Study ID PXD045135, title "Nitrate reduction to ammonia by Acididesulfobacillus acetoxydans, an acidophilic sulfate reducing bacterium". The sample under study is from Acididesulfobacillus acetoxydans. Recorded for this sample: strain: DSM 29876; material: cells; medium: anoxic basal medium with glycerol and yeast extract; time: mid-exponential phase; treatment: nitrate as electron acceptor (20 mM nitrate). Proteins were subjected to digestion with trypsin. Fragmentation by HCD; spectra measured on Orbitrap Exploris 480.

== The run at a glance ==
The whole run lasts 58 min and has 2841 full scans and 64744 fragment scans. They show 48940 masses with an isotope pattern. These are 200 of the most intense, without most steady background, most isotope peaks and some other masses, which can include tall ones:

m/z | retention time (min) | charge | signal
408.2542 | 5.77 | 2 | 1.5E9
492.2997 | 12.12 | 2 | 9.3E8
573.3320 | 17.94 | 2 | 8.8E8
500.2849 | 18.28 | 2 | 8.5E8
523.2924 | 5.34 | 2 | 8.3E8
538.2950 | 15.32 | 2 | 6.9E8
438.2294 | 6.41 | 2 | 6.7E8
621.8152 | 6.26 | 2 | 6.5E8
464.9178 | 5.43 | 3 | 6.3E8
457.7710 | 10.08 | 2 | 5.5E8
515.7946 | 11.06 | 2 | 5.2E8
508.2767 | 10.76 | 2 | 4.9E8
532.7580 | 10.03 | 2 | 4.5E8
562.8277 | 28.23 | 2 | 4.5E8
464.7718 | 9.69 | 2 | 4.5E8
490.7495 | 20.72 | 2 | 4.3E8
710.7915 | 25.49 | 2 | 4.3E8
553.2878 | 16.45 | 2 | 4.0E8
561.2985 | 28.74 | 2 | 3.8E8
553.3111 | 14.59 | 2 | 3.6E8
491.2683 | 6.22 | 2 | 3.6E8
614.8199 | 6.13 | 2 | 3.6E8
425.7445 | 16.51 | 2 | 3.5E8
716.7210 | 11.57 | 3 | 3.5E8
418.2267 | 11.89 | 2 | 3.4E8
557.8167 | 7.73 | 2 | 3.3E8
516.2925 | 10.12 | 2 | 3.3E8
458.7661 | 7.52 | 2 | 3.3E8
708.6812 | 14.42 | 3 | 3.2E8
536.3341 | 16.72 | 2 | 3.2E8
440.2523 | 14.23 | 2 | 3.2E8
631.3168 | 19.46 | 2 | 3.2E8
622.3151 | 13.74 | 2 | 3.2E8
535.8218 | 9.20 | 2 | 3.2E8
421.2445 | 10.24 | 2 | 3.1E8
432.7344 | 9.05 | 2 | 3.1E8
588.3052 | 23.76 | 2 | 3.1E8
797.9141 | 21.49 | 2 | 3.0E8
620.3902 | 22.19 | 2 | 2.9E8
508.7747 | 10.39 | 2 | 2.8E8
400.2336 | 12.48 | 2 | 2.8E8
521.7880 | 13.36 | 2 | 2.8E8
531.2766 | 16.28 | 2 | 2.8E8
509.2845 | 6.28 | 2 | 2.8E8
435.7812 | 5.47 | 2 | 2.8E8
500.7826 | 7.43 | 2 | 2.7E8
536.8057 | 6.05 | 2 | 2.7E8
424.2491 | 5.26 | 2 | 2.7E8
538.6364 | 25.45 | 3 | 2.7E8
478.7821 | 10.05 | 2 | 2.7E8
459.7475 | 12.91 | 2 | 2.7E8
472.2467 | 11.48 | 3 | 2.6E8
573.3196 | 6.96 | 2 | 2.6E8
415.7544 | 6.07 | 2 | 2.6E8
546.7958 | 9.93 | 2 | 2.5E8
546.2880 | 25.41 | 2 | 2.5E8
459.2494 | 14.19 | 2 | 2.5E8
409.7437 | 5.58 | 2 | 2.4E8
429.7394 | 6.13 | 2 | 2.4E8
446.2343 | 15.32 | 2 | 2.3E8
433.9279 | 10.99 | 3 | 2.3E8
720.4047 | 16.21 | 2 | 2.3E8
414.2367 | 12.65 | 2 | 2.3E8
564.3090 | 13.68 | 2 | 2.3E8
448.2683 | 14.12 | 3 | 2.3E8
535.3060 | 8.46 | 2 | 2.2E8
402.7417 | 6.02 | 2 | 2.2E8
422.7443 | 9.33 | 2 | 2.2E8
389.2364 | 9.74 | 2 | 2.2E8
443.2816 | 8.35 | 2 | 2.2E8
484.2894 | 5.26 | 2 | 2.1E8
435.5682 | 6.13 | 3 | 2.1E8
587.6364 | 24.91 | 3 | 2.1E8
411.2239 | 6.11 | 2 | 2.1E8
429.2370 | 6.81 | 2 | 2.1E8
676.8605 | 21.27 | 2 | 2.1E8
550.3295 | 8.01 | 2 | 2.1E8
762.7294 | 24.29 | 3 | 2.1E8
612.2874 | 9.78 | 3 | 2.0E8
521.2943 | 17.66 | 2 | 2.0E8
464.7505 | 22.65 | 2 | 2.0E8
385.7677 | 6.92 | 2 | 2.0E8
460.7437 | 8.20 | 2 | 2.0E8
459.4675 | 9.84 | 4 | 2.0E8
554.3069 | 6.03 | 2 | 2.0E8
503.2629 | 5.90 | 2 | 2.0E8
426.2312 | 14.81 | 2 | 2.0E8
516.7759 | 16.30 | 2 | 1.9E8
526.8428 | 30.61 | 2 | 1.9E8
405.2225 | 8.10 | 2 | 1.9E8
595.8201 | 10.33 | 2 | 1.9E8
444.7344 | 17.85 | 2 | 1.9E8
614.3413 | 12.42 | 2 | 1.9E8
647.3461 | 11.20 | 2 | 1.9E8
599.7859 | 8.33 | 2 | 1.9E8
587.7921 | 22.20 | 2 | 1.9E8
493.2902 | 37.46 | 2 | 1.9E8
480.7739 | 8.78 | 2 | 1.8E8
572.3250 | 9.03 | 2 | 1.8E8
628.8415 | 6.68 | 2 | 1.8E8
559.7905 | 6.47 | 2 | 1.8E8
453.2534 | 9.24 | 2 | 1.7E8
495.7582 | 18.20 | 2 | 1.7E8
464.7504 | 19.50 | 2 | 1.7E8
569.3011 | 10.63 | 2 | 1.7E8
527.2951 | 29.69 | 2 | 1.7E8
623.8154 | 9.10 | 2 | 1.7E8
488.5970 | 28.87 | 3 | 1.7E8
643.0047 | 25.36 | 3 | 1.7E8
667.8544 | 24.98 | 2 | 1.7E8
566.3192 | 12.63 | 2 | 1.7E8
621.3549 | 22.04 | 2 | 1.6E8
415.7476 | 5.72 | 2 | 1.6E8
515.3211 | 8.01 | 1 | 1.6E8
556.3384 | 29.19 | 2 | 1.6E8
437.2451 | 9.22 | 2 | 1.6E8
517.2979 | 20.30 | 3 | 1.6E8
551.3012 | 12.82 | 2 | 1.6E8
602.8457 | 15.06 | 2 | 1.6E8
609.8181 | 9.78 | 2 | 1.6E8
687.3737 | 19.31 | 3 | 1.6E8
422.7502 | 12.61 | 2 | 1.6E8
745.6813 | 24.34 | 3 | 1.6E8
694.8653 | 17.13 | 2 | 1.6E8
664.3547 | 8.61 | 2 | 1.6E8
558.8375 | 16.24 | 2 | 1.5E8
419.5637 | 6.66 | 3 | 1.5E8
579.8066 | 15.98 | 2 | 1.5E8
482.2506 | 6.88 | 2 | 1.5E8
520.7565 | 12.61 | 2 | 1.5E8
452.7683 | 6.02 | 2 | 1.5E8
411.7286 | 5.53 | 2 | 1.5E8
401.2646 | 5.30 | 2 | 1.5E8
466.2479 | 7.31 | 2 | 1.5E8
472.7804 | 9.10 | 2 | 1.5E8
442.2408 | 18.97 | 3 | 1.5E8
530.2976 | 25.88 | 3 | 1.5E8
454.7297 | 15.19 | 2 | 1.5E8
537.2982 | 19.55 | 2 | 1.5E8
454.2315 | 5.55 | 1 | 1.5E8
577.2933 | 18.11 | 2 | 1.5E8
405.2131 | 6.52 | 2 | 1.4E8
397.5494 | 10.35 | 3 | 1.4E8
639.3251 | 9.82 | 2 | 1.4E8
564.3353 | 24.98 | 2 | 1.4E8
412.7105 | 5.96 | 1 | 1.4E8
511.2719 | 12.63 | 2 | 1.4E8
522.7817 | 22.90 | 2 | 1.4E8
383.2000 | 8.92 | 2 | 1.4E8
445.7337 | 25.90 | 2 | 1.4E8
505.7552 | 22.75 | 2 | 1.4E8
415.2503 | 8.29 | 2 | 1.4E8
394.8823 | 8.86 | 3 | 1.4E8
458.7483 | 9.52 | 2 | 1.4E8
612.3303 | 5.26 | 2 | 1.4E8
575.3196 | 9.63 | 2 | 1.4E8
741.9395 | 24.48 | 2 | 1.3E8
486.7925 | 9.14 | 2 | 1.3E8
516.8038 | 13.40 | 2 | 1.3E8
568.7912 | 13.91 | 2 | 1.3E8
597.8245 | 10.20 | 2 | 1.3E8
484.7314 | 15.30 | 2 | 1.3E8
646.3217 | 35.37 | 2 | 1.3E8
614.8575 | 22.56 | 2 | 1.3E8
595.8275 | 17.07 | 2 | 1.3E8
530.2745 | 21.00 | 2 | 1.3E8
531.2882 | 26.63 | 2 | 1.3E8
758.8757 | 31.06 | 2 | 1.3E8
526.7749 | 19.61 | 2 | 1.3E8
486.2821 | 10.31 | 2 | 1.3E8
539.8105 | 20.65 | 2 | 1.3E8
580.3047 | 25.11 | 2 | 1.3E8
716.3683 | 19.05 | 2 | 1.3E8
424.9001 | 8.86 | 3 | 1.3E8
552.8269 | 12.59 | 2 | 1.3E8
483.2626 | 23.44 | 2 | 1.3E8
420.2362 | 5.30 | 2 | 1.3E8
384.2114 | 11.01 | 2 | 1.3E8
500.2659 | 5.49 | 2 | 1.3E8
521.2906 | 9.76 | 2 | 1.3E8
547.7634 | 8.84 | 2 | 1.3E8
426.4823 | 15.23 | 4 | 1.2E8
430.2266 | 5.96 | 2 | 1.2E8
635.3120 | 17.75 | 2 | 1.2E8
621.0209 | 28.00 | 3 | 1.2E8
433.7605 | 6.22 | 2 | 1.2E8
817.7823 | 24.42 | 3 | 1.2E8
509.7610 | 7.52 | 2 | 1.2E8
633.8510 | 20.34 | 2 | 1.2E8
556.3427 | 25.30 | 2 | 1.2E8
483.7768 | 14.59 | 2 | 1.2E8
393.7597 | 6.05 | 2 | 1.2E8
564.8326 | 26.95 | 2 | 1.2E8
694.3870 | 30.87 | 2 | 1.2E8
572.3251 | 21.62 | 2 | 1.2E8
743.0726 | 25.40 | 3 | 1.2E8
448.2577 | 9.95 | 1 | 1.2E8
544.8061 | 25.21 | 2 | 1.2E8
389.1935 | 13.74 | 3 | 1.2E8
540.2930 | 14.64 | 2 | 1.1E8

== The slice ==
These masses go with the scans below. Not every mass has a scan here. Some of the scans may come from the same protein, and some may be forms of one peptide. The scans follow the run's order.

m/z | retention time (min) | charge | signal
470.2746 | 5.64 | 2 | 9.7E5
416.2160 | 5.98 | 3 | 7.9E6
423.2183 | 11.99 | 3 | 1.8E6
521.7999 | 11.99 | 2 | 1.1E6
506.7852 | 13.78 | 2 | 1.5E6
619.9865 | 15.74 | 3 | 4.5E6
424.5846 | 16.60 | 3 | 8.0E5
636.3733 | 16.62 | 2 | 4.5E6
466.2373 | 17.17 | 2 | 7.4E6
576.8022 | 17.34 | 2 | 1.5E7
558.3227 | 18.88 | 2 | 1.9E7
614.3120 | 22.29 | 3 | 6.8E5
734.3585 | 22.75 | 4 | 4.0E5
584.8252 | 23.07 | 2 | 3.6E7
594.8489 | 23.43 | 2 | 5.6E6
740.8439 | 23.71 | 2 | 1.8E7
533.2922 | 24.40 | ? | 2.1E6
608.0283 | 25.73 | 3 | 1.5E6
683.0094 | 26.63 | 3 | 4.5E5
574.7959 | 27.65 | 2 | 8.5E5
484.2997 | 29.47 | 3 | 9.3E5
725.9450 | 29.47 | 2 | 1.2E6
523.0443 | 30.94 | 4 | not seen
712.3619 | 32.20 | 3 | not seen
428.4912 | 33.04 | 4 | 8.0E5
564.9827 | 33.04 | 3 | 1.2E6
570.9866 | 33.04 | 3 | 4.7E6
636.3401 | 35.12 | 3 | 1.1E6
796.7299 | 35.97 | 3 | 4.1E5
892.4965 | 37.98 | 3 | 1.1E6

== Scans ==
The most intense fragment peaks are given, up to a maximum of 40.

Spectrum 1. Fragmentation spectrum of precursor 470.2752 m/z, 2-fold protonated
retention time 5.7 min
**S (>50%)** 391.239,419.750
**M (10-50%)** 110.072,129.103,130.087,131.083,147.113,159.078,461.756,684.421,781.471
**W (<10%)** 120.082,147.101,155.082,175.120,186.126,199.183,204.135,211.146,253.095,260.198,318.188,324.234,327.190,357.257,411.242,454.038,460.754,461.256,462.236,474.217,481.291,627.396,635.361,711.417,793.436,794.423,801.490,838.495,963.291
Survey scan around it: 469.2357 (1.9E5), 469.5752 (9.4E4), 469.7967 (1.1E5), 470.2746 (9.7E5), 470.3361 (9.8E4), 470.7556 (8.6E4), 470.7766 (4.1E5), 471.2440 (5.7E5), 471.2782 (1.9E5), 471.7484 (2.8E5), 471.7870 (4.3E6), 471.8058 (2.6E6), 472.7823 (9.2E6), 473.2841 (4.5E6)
What it could be:
* TGPGNRPLK (prob. 0.99)
Source protein: DNA-directed RNA polymerase subunit beta' (rpoC, A0A8S0WLQ8)
Assignments: 129.103 is y1-H2O+; 130.087 is y1-NH3+; 131.083 is a2+; 147.113 is y1+; 155.082 is internal-GP; 159.078 is b2+; 211.146 is internal-PL; 260.198 is y2+; 357.257 is y3+; 391.239 is y7++; 411.242 is y8-NH3++; 419.750 is y8++; 461.756 is p-NH3++; 481.291 is internal-NRPL; 627.396 is y5+; 635.361 is internal-PGNRPL; 684.421 is y6+; 781.471 is y7+; 793.436 is b8+; 838.495 is y8+

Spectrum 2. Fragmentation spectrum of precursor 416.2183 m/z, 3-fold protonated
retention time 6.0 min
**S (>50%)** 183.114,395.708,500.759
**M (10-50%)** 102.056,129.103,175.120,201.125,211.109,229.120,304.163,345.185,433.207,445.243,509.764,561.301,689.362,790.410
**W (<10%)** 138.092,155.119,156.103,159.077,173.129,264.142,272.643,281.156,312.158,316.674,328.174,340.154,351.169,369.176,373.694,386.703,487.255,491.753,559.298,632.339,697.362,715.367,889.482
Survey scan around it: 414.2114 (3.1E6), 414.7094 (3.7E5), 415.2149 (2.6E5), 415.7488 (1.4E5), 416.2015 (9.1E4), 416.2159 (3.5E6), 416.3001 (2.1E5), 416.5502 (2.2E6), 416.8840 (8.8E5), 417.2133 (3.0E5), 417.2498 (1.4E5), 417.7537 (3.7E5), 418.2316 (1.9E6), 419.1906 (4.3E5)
What it could be:
* EVEVTGAKEER (prob. 0.99)
Source protein: DNA-directed RNA polymerase subunit beta' (rpoC, A0A8S0WLQ8)
Assignments: 102.056 is a1+; 159.077 is internal-TG; 175.120 is y1+; 201.125 is a2+; 211.109 is b2-H2O+; 229.120 is b2+; 272.643 is y4-NH3++; 281.156 is y4++; 304.163 is y2+; 316.674 is y5++; 340.154 is b3-H2O+; 345.185 is y6++; 386.703 is y7-H2O++; 395.708 is y7++; 433.207 is y3+; 445.243 is y8++; 500.759 is y9-H2O++; 509.764 is y9++; 559.298 is y10++; 561.301 is y4+; 632.339 is y5+; 689.362 is y6+; 790.410 is y7+; 889.482 is y8+

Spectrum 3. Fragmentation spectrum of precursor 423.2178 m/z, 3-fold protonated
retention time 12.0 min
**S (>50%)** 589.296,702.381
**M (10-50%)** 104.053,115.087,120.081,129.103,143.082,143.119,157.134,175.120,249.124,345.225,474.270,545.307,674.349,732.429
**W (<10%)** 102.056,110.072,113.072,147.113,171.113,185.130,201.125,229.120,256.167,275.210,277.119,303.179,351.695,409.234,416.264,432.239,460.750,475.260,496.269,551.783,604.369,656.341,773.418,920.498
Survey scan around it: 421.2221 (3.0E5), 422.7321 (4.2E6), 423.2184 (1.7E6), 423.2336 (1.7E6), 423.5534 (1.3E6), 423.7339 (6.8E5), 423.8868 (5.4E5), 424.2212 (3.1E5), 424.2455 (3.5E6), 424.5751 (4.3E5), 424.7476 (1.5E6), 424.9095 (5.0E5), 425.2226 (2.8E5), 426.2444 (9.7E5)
What it could be:
* FEAGMGAESIKK (prob. 0.99)
Source protein: DNA-directed RNA polymerase subunit beta' (rpoC, A0A8S0WLQ8)
Assignments: 102.056 is imm. E; 104.053 is imm. M; 120.081 is imm. F; 129.103 is y1-H2O+; 147.113 is y1+; 249.124 is a2+; 275.210 is y2+; 277.119 is b2+; 432.239 is y8++; 460.750 is y9++; 496.269 is y10++; 551.783 is y11-H2O++; 604.369 is y5+; 732.429 is y7+; 920.498 is y9+
Looks chimeric with: AAIDEGLR, charge 2, m/z 422.73; its peaks: 143.082 is b2+; 175.120 is y1+; 256.167 is b3+; 345.225 is y3+; 474.270 is y4+; 589.296 is y5+; 702.381 is y6+; 773.418 is y7+

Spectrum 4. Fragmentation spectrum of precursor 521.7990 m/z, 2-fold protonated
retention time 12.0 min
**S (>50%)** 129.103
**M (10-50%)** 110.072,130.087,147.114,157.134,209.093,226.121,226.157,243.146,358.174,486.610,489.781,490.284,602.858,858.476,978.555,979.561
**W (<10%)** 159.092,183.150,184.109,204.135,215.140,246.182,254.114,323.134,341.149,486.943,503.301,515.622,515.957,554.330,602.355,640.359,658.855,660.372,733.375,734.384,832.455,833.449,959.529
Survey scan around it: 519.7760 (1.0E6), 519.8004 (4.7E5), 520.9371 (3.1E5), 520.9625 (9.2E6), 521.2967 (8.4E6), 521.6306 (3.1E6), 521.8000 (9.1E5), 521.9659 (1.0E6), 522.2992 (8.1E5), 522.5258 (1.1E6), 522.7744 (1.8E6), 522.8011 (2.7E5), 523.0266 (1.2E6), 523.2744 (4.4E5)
What it could be:
* ALGQQEIVGK (prob. 0.90)
Source protein: Thioesterase superfamily (DEACI_0859, A0A8S0WHI5)
Assignments: 129.103 is y1-H2O+; 130.087 is y1-NH3+; 147.114 is y1+; 157.134 is a2+; 204.135 is y2+; 858.476 is y8+
Looks chimeric with: NKDPKPLQHWAVK, charge 3, m/z 520.96; its peaks: 243.146 is b2+; 246.182 is y2+; 358.174 is b3+; 503.301 is y4+; 640.359 is y5+; 978.555 is y8+

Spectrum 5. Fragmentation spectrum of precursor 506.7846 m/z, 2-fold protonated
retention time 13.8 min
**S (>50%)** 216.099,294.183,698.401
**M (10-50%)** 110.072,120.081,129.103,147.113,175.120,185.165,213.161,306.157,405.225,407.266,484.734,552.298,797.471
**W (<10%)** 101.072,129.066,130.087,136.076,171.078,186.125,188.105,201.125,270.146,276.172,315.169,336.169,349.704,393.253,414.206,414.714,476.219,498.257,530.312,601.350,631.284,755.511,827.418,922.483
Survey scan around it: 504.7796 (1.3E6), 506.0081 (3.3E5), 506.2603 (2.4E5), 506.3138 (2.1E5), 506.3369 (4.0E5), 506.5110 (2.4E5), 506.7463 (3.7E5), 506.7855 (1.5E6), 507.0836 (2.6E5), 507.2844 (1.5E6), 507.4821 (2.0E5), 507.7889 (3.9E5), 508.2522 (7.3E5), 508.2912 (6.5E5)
What it could be:
* TNVPAHVFK (prob. 0.99)
Source protein: Anti-sigma F factor antagonist (DEACI_2548, A0A8S0WPQ1)
Assignments: 110.072 is imm. H; 120.081 is imm. F; 129.103 is y1-H2O+; 130.087 is y1-NH3+; 147.113 is y1+; 188.105 is a2+; 216.099 is b2+; 276.172 is y2-H2O+; 294.183 is y2+; 306.157 is internal-PAH; 315.169 is b3+; 349.704 is y6++; 393.253 is y3+; 405.225 is internal-VPAH; 530.312 is y4+; 552.298 is internal-PAHVF; 601.350 is y5+; 698.401 is y6+; 797.471 is y7+

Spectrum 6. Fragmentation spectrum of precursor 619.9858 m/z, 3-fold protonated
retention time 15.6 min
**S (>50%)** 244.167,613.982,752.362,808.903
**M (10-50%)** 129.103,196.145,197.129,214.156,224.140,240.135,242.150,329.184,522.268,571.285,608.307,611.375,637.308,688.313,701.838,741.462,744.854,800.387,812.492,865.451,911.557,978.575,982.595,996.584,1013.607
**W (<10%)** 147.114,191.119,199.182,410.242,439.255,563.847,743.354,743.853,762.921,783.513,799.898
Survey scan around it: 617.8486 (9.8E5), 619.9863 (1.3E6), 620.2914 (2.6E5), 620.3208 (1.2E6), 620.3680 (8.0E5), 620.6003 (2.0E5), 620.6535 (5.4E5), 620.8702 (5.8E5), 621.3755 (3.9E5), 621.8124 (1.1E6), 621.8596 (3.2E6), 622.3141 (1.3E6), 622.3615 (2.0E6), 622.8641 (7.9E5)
What it could be:
* QLLTETEYREYREK (prob. 0.99)
Source protein: DNA-directed RNA polymerase subunit beta' (rpoC, A0A8S0WLQ8)
Assignments: 129.103 is y1-H2O+; 147.114 is y1+; 214.156 is a2+; 224.140 is b2-H2O+; 242.150 is b2+; 439.255 is b4-NH3+; 522.268 is y7++; 613.982 is p-H2O+++; 637.308 is y9++; 701.838 is y10++; 743.354 is y11-H2O++; 743.853 is y11-NH3++; 752.362 is y11++; 799.898 is y12-H2O++; 800.387 is y12-NH3++; 808.903 is y12++; 865.451 is y13++
Looks chimeric with: EKAVAALVVDPK, charge 2, m/z 620.37; its peaks: 244.167 is y2+; 329.184 is b3+; 812.492 is y8+; 911.557 is y9+; 982.595 is y10+; 996.584 is b10+

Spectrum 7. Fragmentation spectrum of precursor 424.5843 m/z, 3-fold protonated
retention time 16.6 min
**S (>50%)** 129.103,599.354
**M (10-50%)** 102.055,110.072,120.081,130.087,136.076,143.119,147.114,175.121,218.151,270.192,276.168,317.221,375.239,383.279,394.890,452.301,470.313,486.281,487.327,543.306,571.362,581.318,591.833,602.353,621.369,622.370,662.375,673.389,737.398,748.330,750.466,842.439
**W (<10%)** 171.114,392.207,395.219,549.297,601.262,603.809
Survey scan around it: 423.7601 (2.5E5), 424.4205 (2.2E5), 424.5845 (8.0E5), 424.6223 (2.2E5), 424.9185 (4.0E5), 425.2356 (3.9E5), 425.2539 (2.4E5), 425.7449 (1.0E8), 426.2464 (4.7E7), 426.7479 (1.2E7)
What it could be:
* RILSEADGLVAK (prob. 0.99)
Source protein: DNA-directed RNA polymerase subunit beta' (rpoC, A0A8S0WLQ8)
Assignments: 102.055 is imm. E; 129.103 is y1-H2O+; 130.087 is y1-NH3+; 143.119 is internal-GL-CO; 147.114 is y1+; 171.114 is internal-GL; 218.151 is y2+; 270.192 is b2+; 317.221 is y3+; 383.279 is b3+; 452.301 is b4-H2O+; 470.313 is b4+; 487.327 is y5+; 571.362 is a5+; 599.354 is b5+; 602.353 is y6+; 673.389 is y7+; 842.439 is b8+

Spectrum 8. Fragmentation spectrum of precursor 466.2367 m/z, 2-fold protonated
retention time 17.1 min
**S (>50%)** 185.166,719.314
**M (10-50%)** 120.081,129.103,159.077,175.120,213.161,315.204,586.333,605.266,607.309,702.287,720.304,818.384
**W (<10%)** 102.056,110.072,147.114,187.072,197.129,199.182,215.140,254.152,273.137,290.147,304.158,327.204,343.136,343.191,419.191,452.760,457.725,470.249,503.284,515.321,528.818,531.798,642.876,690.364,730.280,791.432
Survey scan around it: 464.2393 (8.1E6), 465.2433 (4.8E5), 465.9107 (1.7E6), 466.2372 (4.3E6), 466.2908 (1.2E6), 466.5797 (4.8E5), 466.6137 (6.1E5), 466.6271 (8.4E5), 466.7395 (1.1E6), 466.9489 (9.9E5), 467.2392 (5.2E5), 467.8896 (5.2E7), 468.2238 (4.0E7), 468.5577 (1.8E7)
What it could be:
* LVNWEDR (prob. 0.99)
Source protein: Beta-ketoacyl-[acyl-carrier-protein] synthase III (fabH, A0A8S0X6P8)
Assignments: 102.056 is imm. E; 175.120 is y1+; 185.166 is a2+; 213.161 is b2+; 290.147 is y2+; 327.204 is b3+; 419.191 is y3+; 457.725 is p-NH3++; 605.266 is y4+; 702.287 is y5-NH3+; 719.314 is y5+; 818.384 is y6+

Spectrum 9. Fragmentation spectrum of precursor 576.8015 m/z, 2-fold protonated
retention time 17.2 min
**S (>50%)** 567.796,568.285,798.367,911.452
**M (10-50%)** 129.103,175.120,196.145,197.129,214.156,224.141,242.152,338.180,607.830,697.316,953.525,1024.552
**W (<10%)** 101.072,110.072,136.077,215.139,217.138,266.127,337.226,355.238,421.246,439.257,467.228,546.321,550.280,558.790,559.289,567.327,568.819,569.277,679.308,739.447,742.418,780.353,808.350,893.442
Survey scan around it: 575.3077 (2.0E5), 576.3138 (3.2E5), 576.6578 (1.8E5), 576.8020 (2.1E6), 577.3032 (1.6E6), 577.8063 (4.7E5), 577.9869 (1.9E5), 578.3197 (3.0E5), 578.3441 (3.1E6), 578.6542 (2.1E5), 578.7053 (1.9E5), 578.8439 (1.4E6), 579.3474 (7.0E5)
What it could be:
* QLLTETEYR (prob. 0.99)
Source protein: DNA-directed RNA polymerase subunit beta' (rpoC, A0A8S0WLQ8)
Assignments: 101.072 is a1+; 136.077 is imm. Y; 175.120 is y1+; 197.129 is internal-LT-H2O; 214.156 is a2+; 215.139 is internal-LT; 224.141 is b2-H2O+; 242.152 is b2+; 337.226 is b3-H2O+; 338.180 is y2+; 355.238 is b3+; 439.257 is b4-NH3+; 467.228 is y3+; 567.796 is p-H2O++; 568.285 is p-NH3++; 679.308 is y5-H2O+; 697.316 is y5+; 780.353 is y6-H2O+; 798.367 is y6+; 893.442 is y7-H2O+; 911.452 is y7+

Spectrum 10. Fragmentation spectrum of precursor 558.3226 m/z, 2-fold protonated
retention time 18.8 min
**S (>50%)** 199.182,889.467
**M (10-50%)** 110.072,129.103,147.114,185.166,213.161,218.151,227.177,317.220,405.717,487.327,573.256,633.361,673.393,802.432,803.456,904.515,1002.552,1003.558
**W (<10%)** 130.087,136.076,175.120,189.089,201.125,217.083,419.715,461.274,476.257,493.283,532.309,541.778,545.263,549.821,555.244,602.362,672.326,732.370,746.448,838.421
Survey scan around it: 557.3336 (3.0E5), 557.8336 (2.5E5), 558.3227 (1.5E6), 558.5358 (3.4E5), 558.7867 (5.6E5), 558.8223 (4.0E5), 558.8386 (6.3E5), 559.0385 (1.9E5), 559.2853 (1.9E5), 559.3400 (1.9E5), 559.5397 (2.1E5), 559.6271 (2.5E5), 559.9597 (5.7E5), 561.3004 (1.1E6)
Against scan 7, this peptide measures about 156.10 Da lighter. Shared peaks include scan 7's y1+, y2+, y3+, y5+ and y7+. Moved by the same mass: that scan's b3+ to 227.177 (b2+ here).
What it could be:
* ILSEADGLVAK (prob. 0.99)
Source protein: DNA-directed RNA polymerase subunit beta' (rpoC, A0A8S0WLQ8)
Assignments: 129.103 is y1-H2O+; 130.087 is y1-NH3+; 147.114 is y1+; 189.089 is internal-SE-CO; 199.182 is a2+; 201.125 is y2-NH3+; 217.083 is internal-SE; 218.151 is y2+; 227.177 is b2+; 317.220 is y3+; 487.327 is y5+; 673.393 is y7+; 802.432 is y8+; 889.467 is y9+; 1002.552 is y10+; 1003.558 is y10+ isotope
Looks chimeric with: LVTGLTASGVAK, charge 2, m/z 558.84; its peaks: 213.161 is b2+; 461.274 is y5+; 532.309 is y6+; 633.361 is y7+; 746.448 is y8+; 904.515 is y10+

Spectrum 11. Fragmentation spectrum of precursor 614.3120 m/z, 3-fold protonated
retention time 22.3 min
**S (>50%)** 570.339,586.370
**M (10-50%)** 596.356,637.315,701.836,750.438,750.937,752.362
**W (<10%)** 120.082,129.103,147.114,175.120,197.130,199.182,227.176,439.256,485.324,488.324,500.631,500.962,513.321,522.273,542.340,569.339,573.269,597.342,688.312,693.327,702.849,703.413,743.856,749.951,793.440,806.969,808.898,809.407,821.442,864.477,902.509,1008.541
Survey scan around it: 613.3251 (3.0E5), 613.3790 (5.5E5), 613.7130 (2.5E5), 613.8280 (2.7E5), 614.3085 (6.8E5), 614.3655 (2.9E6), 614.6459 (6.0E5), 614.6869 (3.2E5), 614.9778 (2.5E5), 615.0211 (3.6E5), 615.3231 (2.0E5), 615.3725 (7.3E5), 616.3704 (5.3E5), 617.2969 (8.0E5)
Compared with scan 6, the neutral mass is about 17.02 Da lighter. The peaks in common include scan 6's y1+, y7++, y9++, y10++, y11++ and y12++.
What it could be:
* (-17.03)-QLLTETEYREYREK (prob. 0.90)
Source protein: DNA-directed RNA polymerase subunit beta' (rpoC, A0A8S0WLQ8)
Assignments: 129.103 is y1-H2O+; 147.114 is y1+; 197.130 is a2+; 439.256 is b4+; 522.273 is y7++; 637.315 is y9++; 693.327 is y10-NH3++; 701.836 is y10++; 743.856 is y11-NH3++; 752.362 is y11++; 808.898 is y12++

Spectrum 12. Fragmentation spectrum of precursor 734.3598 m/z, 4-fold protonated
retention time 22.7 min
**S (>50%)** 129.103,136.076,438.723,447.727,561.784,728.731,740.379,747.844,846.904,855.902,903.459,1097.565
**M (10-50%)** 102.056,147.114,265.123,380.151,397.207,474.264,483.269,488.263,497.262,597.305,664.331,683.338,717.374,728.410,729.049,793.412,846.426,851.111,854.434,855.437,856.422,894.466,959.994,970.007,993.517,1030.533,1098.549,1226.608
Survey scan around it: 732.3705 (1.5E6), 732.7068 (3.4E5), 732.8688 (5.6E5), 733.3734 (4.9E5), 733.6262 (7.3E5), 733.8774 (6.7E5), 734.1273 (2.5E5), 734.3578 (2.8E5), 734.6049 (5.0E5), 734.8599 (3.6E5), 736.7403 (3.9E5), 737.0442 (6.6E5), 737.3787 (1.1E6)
What it could be:
* LRVHDGDTVEAGDELTEGSVNPHDMLK (prob. 0.90)
Source protein: DNA-directed RNA polymerase subunit beta' (rpoC, A0A8S0WLQ8)
Assignments: 102.056 is imm. E; 129.103 is y1-H2O+; 147.114 is y1+; 397.207 is b7++; 438.723 is b8-H2O++; 447.727 is b8++; 488.263 is y4-H2O+; 497.262 is b9++; 561.784 is b10++; 597.305 is b11++; 664.331 is y12++; 683.338 is b13++; 740.379 is y6+; 747.844 is b14++; 793.412 is b7+; 854.434 is y7+; 855.437 is y7+ isotope; 894.466 is b8+; 993.517 is b9+; 1097.565 is y10+; 1226.608 is y11+

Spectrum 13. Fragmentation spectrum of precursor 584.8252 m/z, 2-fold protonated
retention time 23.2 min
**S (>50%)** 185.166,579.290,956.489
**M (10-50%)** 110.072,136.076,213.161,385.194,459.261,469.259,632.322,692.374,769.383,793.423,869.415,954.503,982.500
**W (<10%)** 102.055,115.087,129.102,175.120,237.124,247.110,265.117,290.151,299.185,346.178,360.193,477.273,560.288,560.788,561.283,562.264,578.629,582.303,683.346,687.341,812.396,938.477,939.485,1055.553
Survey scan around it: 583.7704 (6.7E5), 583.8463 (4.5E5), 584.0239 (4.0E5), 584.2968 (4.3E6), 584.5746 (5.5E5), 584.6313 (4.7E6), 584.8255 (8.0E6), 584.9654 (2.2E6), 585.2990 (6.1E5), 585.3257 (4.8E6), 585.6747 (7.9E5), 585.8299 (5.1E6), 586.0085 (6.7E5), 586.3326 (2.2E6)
What it could be:
* IVYTIPYGSR (prob. 0.99)
Source protein: DNA-directed RNA polymerase subunit beta' (rpoC, A0A8S0WLQ8)
Assignments: 136.076 is imm. Y; 175.120 is y1+; 185.166 is a2+; 213.161 is b2+; 237.124 is internal-YT-CO; 247.110 is internal-YT-H2O; 265.117 is internal-YT; 290.151 is y5++; 459.261 is b4-H2O+; 477.273 is b4+; 561.283 is y5-H2O+; 562.264 is y5-NH3+; 579.290 is y5+; 692.374 is y6+; 793.423 is y7+; 938.477 is y8-H2O+; 956.489 is y8+; 1055.553 is y9+
Looks chimeric with: AARPGETEGIHYFFR, charge 3, m/z 584.30; its peaks: 299.185 is b3+; 469.259 is y3+; 582.303 is b6+; 632.322 is y4+; 683.346 is b7+; 769.383 is y5+; 812.396 is b8+; 869.415 is b9+; 939.485 is y7+; 982.500 is b10+

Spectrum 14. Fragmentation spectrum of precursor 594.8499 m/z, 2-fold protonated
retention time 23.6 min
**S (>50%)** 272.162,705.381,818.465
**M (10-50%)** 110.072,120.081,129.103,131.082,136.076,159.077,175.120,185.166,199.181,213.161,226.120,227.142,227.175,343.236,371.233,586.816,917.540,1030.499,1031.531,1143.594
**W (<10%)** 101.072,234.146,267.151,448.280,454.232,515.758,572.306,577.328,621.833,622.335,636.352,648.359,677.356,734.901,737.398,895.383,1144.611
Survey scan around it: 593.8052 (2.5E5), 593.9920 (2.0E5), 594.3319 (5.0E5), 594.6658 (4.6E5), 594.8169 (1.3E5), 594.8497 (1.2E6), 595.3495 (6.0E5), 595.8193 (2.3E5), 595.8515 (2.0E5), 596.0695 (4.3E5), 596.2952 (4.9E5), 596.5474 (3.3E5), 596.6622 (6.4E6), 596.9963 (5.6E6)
What it could be:
* SALVIGAETLSK (prob. 0.99)
Source protein: Beta-ketoacyl-[acyl-carrier-protein] synthase III (fabH, A0A8S0X6P8)
Assignments: 129.103 is y1-H2O+; 131.082 is a2+; 159.077 is b2+; 185.166 is internal-LV-CO; 213.161 is internal-LV; 234.146 is y2+; 272.162 is b3+; 343.236 is a4+; 371.233 is b4+; 448.280 is y4+; 577.328 is y5+; 648.359 is y6+; 705.381 is y7+; 818.465 is y8+; 917.540 is y9+

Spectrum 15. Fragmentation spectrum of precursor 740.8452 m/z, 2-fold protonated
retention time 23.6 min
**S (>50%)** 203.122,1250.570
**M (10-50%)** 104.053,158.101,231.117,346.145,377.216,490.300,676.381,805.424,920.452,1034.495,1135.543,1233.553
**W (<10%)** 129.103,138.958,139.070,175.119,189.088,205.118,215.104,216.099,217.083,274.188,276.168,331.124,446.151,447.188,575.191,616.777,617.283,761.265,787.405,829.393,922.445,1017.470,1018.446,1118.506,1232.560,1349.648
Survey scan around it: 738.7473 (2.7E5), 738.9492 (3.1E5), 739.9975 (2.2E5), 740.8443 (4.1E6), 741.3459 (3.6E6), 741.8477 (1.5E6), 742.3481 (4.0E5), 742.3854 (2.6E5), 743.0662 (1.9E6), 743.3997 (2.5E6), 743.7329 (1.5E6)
What it could be:
* MVDTNDEWITTR (prob. 0.99)
Source protein: Beta-ketoacyl-[acyl-carrier-protein] synthase III (fabH, A0A8S0X6P8)
Assignments: 104.053 is imm. M; 175.119 is y1+; 189.088 is internal-DT-CO; 203.122 is a2+; 215.104 is internal-VD; 216.099 is internal-TN; 217.083 is internal-DT; 231.117 is b2+; 276.168 is y2+; 331.124 is internal-DTN; 346.145 is b3+; 377.216 is y3+; 446.151 is internal-DTND; 490.300 is y4+; 616.777 is y10-H2O++; 617.283 is y10-H2O++ isotope; 676.381 is y5+; 805.424 is y6+; 920.452 is y7+; 1017.470 is y8-NH3+; 1034.495 is y8+; 1118.506 is y9-NH3+; 1135.543 is y9+; 1232.560 is y10-H2O+; 1233.553 is y10-NH3+; 1250.570 is y10+; 1349.648 is y11+

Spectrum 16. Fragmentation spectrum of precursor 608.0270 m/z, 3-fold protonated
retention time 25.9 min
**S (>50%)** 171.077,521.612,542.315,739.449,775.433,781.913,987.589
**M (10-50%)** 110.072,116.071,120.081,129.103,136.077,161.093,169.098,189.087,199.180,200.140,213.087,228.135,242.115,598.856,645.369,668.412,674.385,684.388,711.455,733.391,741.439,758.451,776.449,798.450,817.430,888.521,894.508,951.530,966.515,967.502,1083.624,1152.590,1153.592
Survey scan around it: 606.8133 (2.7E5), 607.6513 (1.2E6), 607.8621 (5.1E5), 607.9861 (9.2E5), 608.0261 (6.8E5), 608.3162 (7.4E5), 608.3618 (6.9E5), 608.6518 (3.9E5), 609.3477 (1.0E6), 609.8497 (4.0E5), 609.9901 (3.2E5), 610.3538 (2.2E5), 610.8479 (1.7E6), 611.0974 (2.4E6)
What it could be:
* RLLDLGAPDIIVRNEK (prob. 0.90)
Source protein: DNA-directed RNA polymerase subunit beta' (rpoC, A0A8S0WLQ8)
Assignments: 129.103 is y1-H2O+; 542.315 is y9++; 645.369 is y5+; 668.412 is b6+; 711.455 is a7+; 739.449 is b7+; 758.451 is y6+; 951.530 is b9+; 1083.624 is y9+

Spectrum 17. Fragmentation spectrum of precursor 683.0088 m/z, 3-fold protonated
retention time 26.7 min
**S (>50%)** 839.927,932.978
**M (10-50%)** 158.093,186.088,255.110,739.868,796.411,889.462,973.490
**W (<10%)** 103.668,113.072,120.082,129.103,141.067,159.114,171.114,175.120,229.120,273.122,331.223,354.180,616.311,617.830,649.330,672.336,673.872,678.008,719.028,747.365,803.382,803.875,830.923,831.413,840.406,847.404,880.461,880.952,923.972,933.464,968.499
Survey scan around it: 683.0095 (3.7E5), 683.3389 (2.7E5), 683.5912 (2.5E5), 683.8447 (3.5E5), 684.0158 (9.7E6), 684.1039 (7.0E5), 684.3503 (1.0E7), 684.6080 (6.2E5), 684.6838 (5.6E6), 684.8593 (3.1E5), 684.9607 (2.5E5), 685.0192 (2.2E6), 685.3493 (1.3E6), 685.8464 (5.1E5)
What it could be:
* IGLASPEM(+15.99)IHNWSYGEVK (prob. 0.60)
Source protein: DNA-directed RNA polymerase subunit beta' (rpoC, A0A8S0WLQ8), if the peptide is right
Assignments: 129.103 is y1-H2O+; 171.114 is b2+; 803.382 is y13++

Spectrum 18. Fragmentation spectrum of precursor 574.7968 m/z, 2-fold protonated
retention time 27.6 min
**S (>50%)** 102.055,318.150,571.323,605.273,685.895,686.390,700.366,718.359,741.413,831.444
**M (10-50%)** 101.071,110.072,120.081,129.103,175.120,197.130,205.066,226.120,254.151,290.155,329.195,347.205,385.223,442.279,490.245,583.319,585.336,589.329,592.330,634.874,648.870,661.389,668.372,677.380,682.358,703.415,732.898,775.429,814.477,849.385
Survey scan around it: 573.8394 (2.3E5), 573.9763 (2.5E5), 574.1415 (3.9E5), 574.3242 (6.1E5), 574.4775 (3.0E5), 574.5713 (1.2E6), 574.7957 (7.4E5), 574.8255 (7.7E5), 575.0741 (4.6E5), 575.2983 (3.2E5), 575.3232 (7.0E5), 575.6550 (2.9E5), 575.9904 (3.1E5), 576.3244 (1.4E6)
What it could be:
* M(+15.99)GLLLDMSPR (prob. 0.99)
Source protein: DNA-directed RNA polymerase subunit beta' (rpoC, A0A8S0WLQ8)
Assignments: 175.120 is y1+; 205.066 is b2+; 254.151 is b3-CH4SO+; 290.155 is a3+; 318.150 is b3+; 490.245 is y4+; 605.273 is y5+; 718.359 is y6+; 831.444 is y7+

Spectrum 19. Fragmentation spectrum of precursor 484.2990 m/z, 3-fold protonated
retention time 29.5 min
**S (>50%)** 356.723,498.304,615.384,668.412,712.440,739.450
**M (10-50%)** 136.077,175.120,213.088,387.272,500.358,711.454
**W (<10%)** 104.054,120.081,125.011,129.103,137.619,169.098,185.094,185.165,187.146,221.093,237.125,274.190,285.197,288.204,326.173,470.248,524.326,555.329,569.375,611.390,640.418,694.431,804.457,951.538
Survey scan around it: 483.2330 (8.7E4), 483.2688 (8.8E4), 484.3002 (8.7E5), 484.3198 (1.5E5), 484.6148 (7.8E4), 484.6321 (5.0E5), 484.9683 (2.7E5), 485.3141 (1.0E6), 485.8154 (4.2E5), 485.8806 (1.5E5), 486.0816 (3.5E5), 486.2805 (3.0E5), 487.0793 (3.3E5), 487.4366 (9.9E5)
Compared with scan 16, the neutral mass is about 371.18 Da lighter. Shared peaks include scan 16's b6+, b7+ and b9+. Moved by the same mass, divided by the ion's charge: scan 16's y5+ to 274.190 (y2+ here), y6+ to 387.272 (y3+ here), y9+ to 712.440 (y6+ here), y9++ to 356.723 (y6++ here).
What it could be:
* RLLDLGAPDIIVR (prob. 0.99)
Source protein: DNA-directed RNA polymerase subunit beta' (rpoC, A0A8S0WLQ8)
Assignments: 169.098 is internal-AP; 175.120 is y1+; 185.094 is internal-PD-CO; 213.088 is internal-PD; 274.190 is y2+; 326.173 is internal-PDI; 356.723 is y6++; 387.272 is y3+; 498.304 is b4+; 500.358 is y4+; 611.390 is b5+; 615.384 is y5+; 640.418 is a6+; 668.412 is b6+; 694.431 is y6-H2O+; 711.454 is a7+; 712.440 is y6+; 739.450 is b7+; 951.538 is b9+

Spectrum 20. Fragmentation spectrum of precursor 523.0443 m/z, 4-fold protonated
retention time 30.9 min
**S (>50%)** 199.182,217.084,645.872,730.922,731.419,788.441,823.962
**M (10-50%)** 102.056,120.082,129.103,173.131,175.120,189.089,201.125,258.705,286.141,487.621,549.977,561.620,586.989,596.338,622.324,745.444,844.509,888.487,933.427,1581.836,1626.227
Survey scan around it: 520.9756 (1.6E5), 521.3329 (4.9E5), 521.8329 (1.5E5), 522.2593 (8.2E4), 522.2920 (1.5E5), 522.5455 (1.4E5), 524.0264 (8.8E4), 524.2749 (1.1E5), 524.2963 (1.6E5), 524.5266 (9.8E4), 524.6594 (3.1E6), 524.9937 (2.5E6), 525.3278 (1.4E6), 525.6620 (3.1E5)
What it could be:
* ILSEADGLVAKIEQQYRR (prob. 0.90)
Source protein: DNA-directed RNA polymerase subunit beta' (rpoC, A0A8S0WLQ8)
Assignments: 102.056 is imm. E; 173.131 is internal-LS-CO; 175.120 is y1+; 189.089 is internal-SE-CO; 199.182 is a2+; 201.125 is internal-LS; 217.084 is internal-SE; 286.141 is internal-DGL; 487.621 is y12+++; 596.338 is y9++; 645.872 is y10++; 730.922 is y12++; 731.419 is y12++ isotope; 788.441 is y13++; 823.962 is y14++; 888.487 is y15++

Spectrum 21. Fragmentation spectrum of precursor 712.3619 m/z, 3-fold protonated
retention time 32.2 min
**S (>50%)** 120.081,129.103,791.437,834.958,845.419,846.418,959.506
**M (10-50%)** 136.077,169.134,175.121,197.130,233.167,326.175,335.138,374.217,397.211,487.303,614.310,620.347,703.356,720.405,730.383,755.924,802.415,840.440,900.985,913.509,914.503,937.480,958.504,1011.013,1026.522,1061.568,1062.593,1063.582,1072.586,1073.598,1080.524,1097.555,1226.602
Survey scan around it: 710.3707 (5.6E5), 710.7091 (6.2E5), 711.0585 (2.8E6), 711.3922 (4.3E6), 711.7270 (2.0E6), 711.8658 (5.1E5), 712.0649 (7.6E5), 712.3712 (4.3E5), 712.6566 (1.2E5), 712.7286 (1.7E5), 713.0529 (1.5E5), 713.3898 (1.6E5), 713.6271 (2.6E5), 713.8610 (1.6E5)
What it could be:
* YGNMSAASIPVALDEAVRGGR selected as M+1 (prob. 0.60)
* YGN(+0.98)MSAASIPVALDEAVRGGR (prob. 0.30)
Source protein: Beta-ketoacyl-[acyl-carrier-protein] synthase III (fabH, A0A8S0X6P8)
Assignments for the leading candidate: 136.077 is imm. Y; 175.121 is y1+; 335.138 is b3+; 620.347 is y12++; 720.405 is y14++; 755.924 is y15++; 791.437 is y16++; 834.958 is y17++

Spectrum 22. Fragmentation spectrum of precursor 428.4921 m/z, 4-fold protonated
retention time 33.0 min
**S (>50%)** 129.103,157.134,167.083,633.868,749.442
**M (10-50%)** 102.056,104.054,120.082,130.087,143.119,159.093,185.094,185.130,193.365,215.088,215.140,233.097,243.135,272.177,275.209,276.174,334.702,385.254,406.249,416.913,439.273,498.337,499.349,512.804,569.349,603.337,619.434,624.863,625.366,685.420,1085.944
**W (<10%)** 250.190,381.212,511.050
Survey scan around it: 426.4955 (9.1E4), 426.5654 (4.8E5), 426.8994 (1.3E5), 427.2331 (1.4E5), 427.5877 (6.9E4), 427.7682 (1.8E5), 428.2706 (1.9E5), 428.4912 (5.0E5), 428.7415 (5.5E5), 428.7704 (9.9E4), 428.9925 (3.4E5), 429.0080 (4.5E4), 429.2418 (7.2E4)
What it could be:
* EMALELFKPFVMKK (prob. 0.99)
Source protein: DNA-directed RNA polymerase subunit beta' (rpoC, A0A8S0WLQ8)
Assignments: 102.056 is a1+; 104.054 is imm. M; 120.082 is imm. F; 129.103 is y1-H2O+; 130.087 is y1-NH3+; 233.097 is a2+; 275.209 is y2+; 406.249 is y3+; 439.273 is y7++; 512.804 is y8++; 569.349 is y9++; 603.337 is internal-PFVMK; 624.863 is y10-H2O++; 625.366 is y10-NH3++; 633.868 is y10++; 749.442 is y6+

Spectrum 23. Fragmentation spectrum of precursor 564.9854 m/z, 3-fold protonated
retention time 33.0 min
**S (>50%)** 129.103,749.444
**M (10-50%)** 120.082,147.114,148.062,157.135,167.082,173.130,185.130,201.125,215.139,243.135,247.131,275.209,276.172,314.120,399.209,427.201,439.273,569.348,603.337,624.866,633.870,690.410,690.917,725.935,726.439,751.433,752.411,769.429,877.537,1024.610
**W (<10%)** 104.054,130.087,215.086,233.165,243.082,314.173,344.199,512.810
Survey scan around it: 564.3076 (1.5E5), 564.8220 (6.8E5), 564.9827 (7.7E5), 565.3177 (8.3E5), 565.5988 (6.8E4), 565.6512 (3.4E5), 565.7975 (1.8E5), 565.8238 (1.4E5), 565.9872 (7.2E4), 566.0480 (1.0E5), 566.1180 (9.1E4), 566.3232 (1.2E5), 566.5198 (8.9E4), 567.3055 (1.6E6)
Against scan 22, this peptide measures about 18.00 Da lighter. Shared peaks include that scan's y2+, y6+, y7++, y8++, y9++ and y10++.
What it could be:
* (-18.01)-EMALELFKPFVMKK (prob. 0.75)
Source protein: DNA-directed RNA polymerase subunit beta' (rpoC, A0A8S0WLQ8), if the peptide is right
Assignments: 104.054 is imm. M; 120.082 is imm. F; 129.103 is y1-H2O+; 130.087 is y1-NH3+; 147.114 is y1+; 157.135 is internal-AL-CO; 185.130 is internal-AL; 215.086 is a2+; 215.139 is internal-LE-CO; 243.082 is b2+; 243.135 is internal-LE; 275.209 is y2+; 276.172 is internal-FK; 314.120 is b3+; 314.173 is internal-ALE; 344.199 is internal-PFV; 399.209 is a4+; 427.201 is b4+; 439.273 is y7++; 512.810 is y8++; 569.348 is y9++; 603.337 is internal-PFVMK; 624.866 is y10-H2O++; 633.870 is y10++; 690.410 is y11++; 690.917 is y11++ isotope; 725.935 is y12++; 726.439 is y12++ isotope; 749.444 is y6+; 877.537 is y7+; 1024.610 is y8+

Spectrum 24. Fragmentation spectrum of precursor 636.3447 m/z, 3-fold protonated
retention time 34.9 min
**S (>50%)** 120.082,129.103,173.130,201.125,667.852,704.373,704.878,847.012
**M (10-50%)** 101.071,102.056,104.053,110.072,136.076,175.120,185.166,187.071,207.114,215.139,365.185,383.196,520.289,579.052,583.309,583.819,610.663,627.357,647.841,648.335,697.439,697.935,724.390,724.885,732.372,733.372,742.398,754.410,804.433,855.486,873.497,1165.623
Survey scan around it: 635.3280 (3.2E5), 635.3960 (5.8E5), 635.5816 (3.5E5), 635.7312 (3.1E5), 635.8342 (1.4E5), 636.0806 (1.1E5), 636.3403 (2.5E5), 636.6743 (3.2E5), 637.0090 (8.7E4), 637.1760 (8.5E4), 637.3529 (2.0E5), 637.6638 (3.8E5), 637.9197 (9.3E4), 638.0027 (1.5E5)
What it could be:
* EGLTVLEYFISSHGARK (prob. 0.90)
Source protein: DNA-directed RNA polymerase subunit beta' (rpoC, A0A8S0WLQ8)
Assignments: 102.056 is a1+; 110.072 is imm. H; 120.082 is imm. F; 129.103 is y1-H2O+; 136.076 is imm. Y; 187.071 is b2+; 383.196 is b4-H2O+; 583.309 is y10++; 647.841 is y11++; 704.373 is y12++; 704.878 is y12++ isotope; 724.390 is b7-H2O+; 742.398 is b7+; 804.433 is y14++; 855.486 is y8+; 1165.623 is b10+

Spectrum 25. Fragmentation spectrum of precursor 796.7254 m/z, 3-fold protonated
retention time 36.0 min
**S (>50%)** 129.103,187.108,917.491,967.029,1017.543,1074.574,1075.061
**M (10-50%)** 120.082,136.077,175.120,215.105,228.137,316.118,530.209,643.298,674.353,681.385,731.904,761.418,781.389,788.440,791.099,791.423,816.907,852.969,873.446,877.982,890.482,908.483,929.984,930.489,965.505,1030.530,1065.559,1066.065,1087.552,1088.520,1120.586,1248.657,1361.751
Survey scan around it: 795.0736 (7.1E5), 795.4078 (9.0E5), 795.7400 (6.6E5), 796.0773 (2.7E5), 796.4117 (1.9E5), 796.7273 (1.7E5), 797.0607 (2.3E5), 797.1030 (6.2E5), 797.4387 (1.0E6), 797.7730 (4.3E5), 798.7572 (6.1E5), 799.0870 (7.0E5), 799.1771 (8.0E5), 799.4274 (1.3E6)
What it could be:
* DVDEALLAMDSKELHLQAMMK (prob. 0.90)
Source protein: DNA-directed RNA polymerase subunit beta' (rpoC, A0A8S0WLQ8)
Assignments: 129.103 is y1-H2O+; 187.108 is a2+; 215.105 is b2+; 316.118 is internal-DEA; 530.209 is b5+; 643.298 is b6+; 781.389 is y13++; 816.907 is y14++; 873.446 is y15++; 929.984 is y16++; 930.489 is y16++ isotope; 965.505 is y17++; 1087.552 is y19++

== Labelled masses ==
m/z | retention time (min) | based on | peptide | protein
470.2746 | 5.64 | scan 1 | TGPGNRPLK | rpoC
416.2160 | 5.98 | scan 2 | EVEVTGAKEER | rpoC
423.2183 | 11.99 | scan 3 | FEAGMGAESIKK | rpoC
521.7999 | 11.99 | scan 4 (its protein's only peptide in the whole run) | ALGQQEIVGK | Thioesterase superfamily (A0A8S0WHI5) (rests on one peptide)
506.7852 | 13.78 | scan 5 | TNVPAHVFK | Anti-sigma F factor antagonist (A0A8S0WPQ1)
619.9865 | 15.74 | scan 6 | QLLTETEYREYREK | rpoC
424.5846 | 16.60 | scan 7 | RILSEADGLVAK | rpoC
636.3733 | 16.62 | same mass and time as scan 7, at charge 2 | RILSEADGLVAK | rpoC
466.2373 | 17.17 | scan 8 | LVNWEDR | fabH
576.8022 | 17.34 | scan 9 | QLLTETEYR | rpoC
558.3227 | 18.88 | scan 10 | ILSEADGLVAK | rpoC
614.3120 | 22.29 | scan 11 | (-17.03)-QLLTETEYREYREK | rpoC
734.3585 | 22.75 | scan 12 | LRVHDGDTVEAGDELTEGSVNPHDMLK | rpoC
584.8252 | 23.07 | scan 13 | IVYTIPYGSR | rpoC
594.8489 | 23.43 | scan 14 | SALVIGAETLSK | fabH
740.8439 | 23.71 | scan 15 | MVDTNDEWITTR | fabH
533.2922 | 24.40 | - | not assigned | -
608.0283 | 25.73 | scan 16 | RLLDLGAPDIIVRNEK | rpoC
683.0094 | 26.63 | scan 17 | IGLASPEM(+15.99)IHNWSYGEVK (uncertain) | rpoC, if the peptide is right
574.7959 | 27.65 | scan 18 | M(+15.99)GLLLDMSPR | rpoC
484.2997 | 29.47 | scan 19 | RLLDLGAPDIIVR | rpoC
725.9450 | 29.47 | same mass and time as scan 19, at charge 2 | RLLDLGAPDIIVR | rpoC
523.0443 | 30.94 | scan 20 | ILSEADGLVAKIEQQYRR | rpoC
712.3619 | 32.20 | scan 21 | YGNMSAASIPVALDEAVRGGR selected as M+1 (uncertain) | fabH
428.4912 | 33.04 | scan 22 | EMALELFKPFVMKK | rpoC
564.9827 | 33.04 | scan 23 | (-18.01)-EMALELFKPFVMKK (uncertain) | rpoC, if the peptide is right
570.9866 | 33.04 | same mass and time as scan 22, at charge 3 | EMALELFKPFVMKK | rpoC
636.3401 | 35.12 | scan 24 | EGLTVLEYFISSHGARK | rpoC
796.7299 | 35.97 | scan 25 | DVDEALLAMDSKELHLQAMMK | rpoC
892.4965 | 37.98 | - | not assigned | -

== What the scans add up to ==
- Scans 1, 2, 3, 6, 7, 9, 10, 11, 12, 13, 16, 18, 19, 20, 22, 24 and 25: 16 peptides of DNA-directed RNA polymerase subunit beta' (rpoC, A0A8S0WLQ8). These scans cover residues 114-123, 148-161, 166-177, 270-285, 306-314, 360-373, 518-538, 638-656, 736-752 and 954-1001 of its 1156 residues. Scans 17 and 23 may belong here too.
- Scans 8, 14, 15 and 21: 4 peptides of Beta-ketoacyl-[acyl-carrier-protein] synthase III (fabH, A0A8S0X6P8). These scans cover residues 26-37, 134-152 and 281-301 of its 333 residues.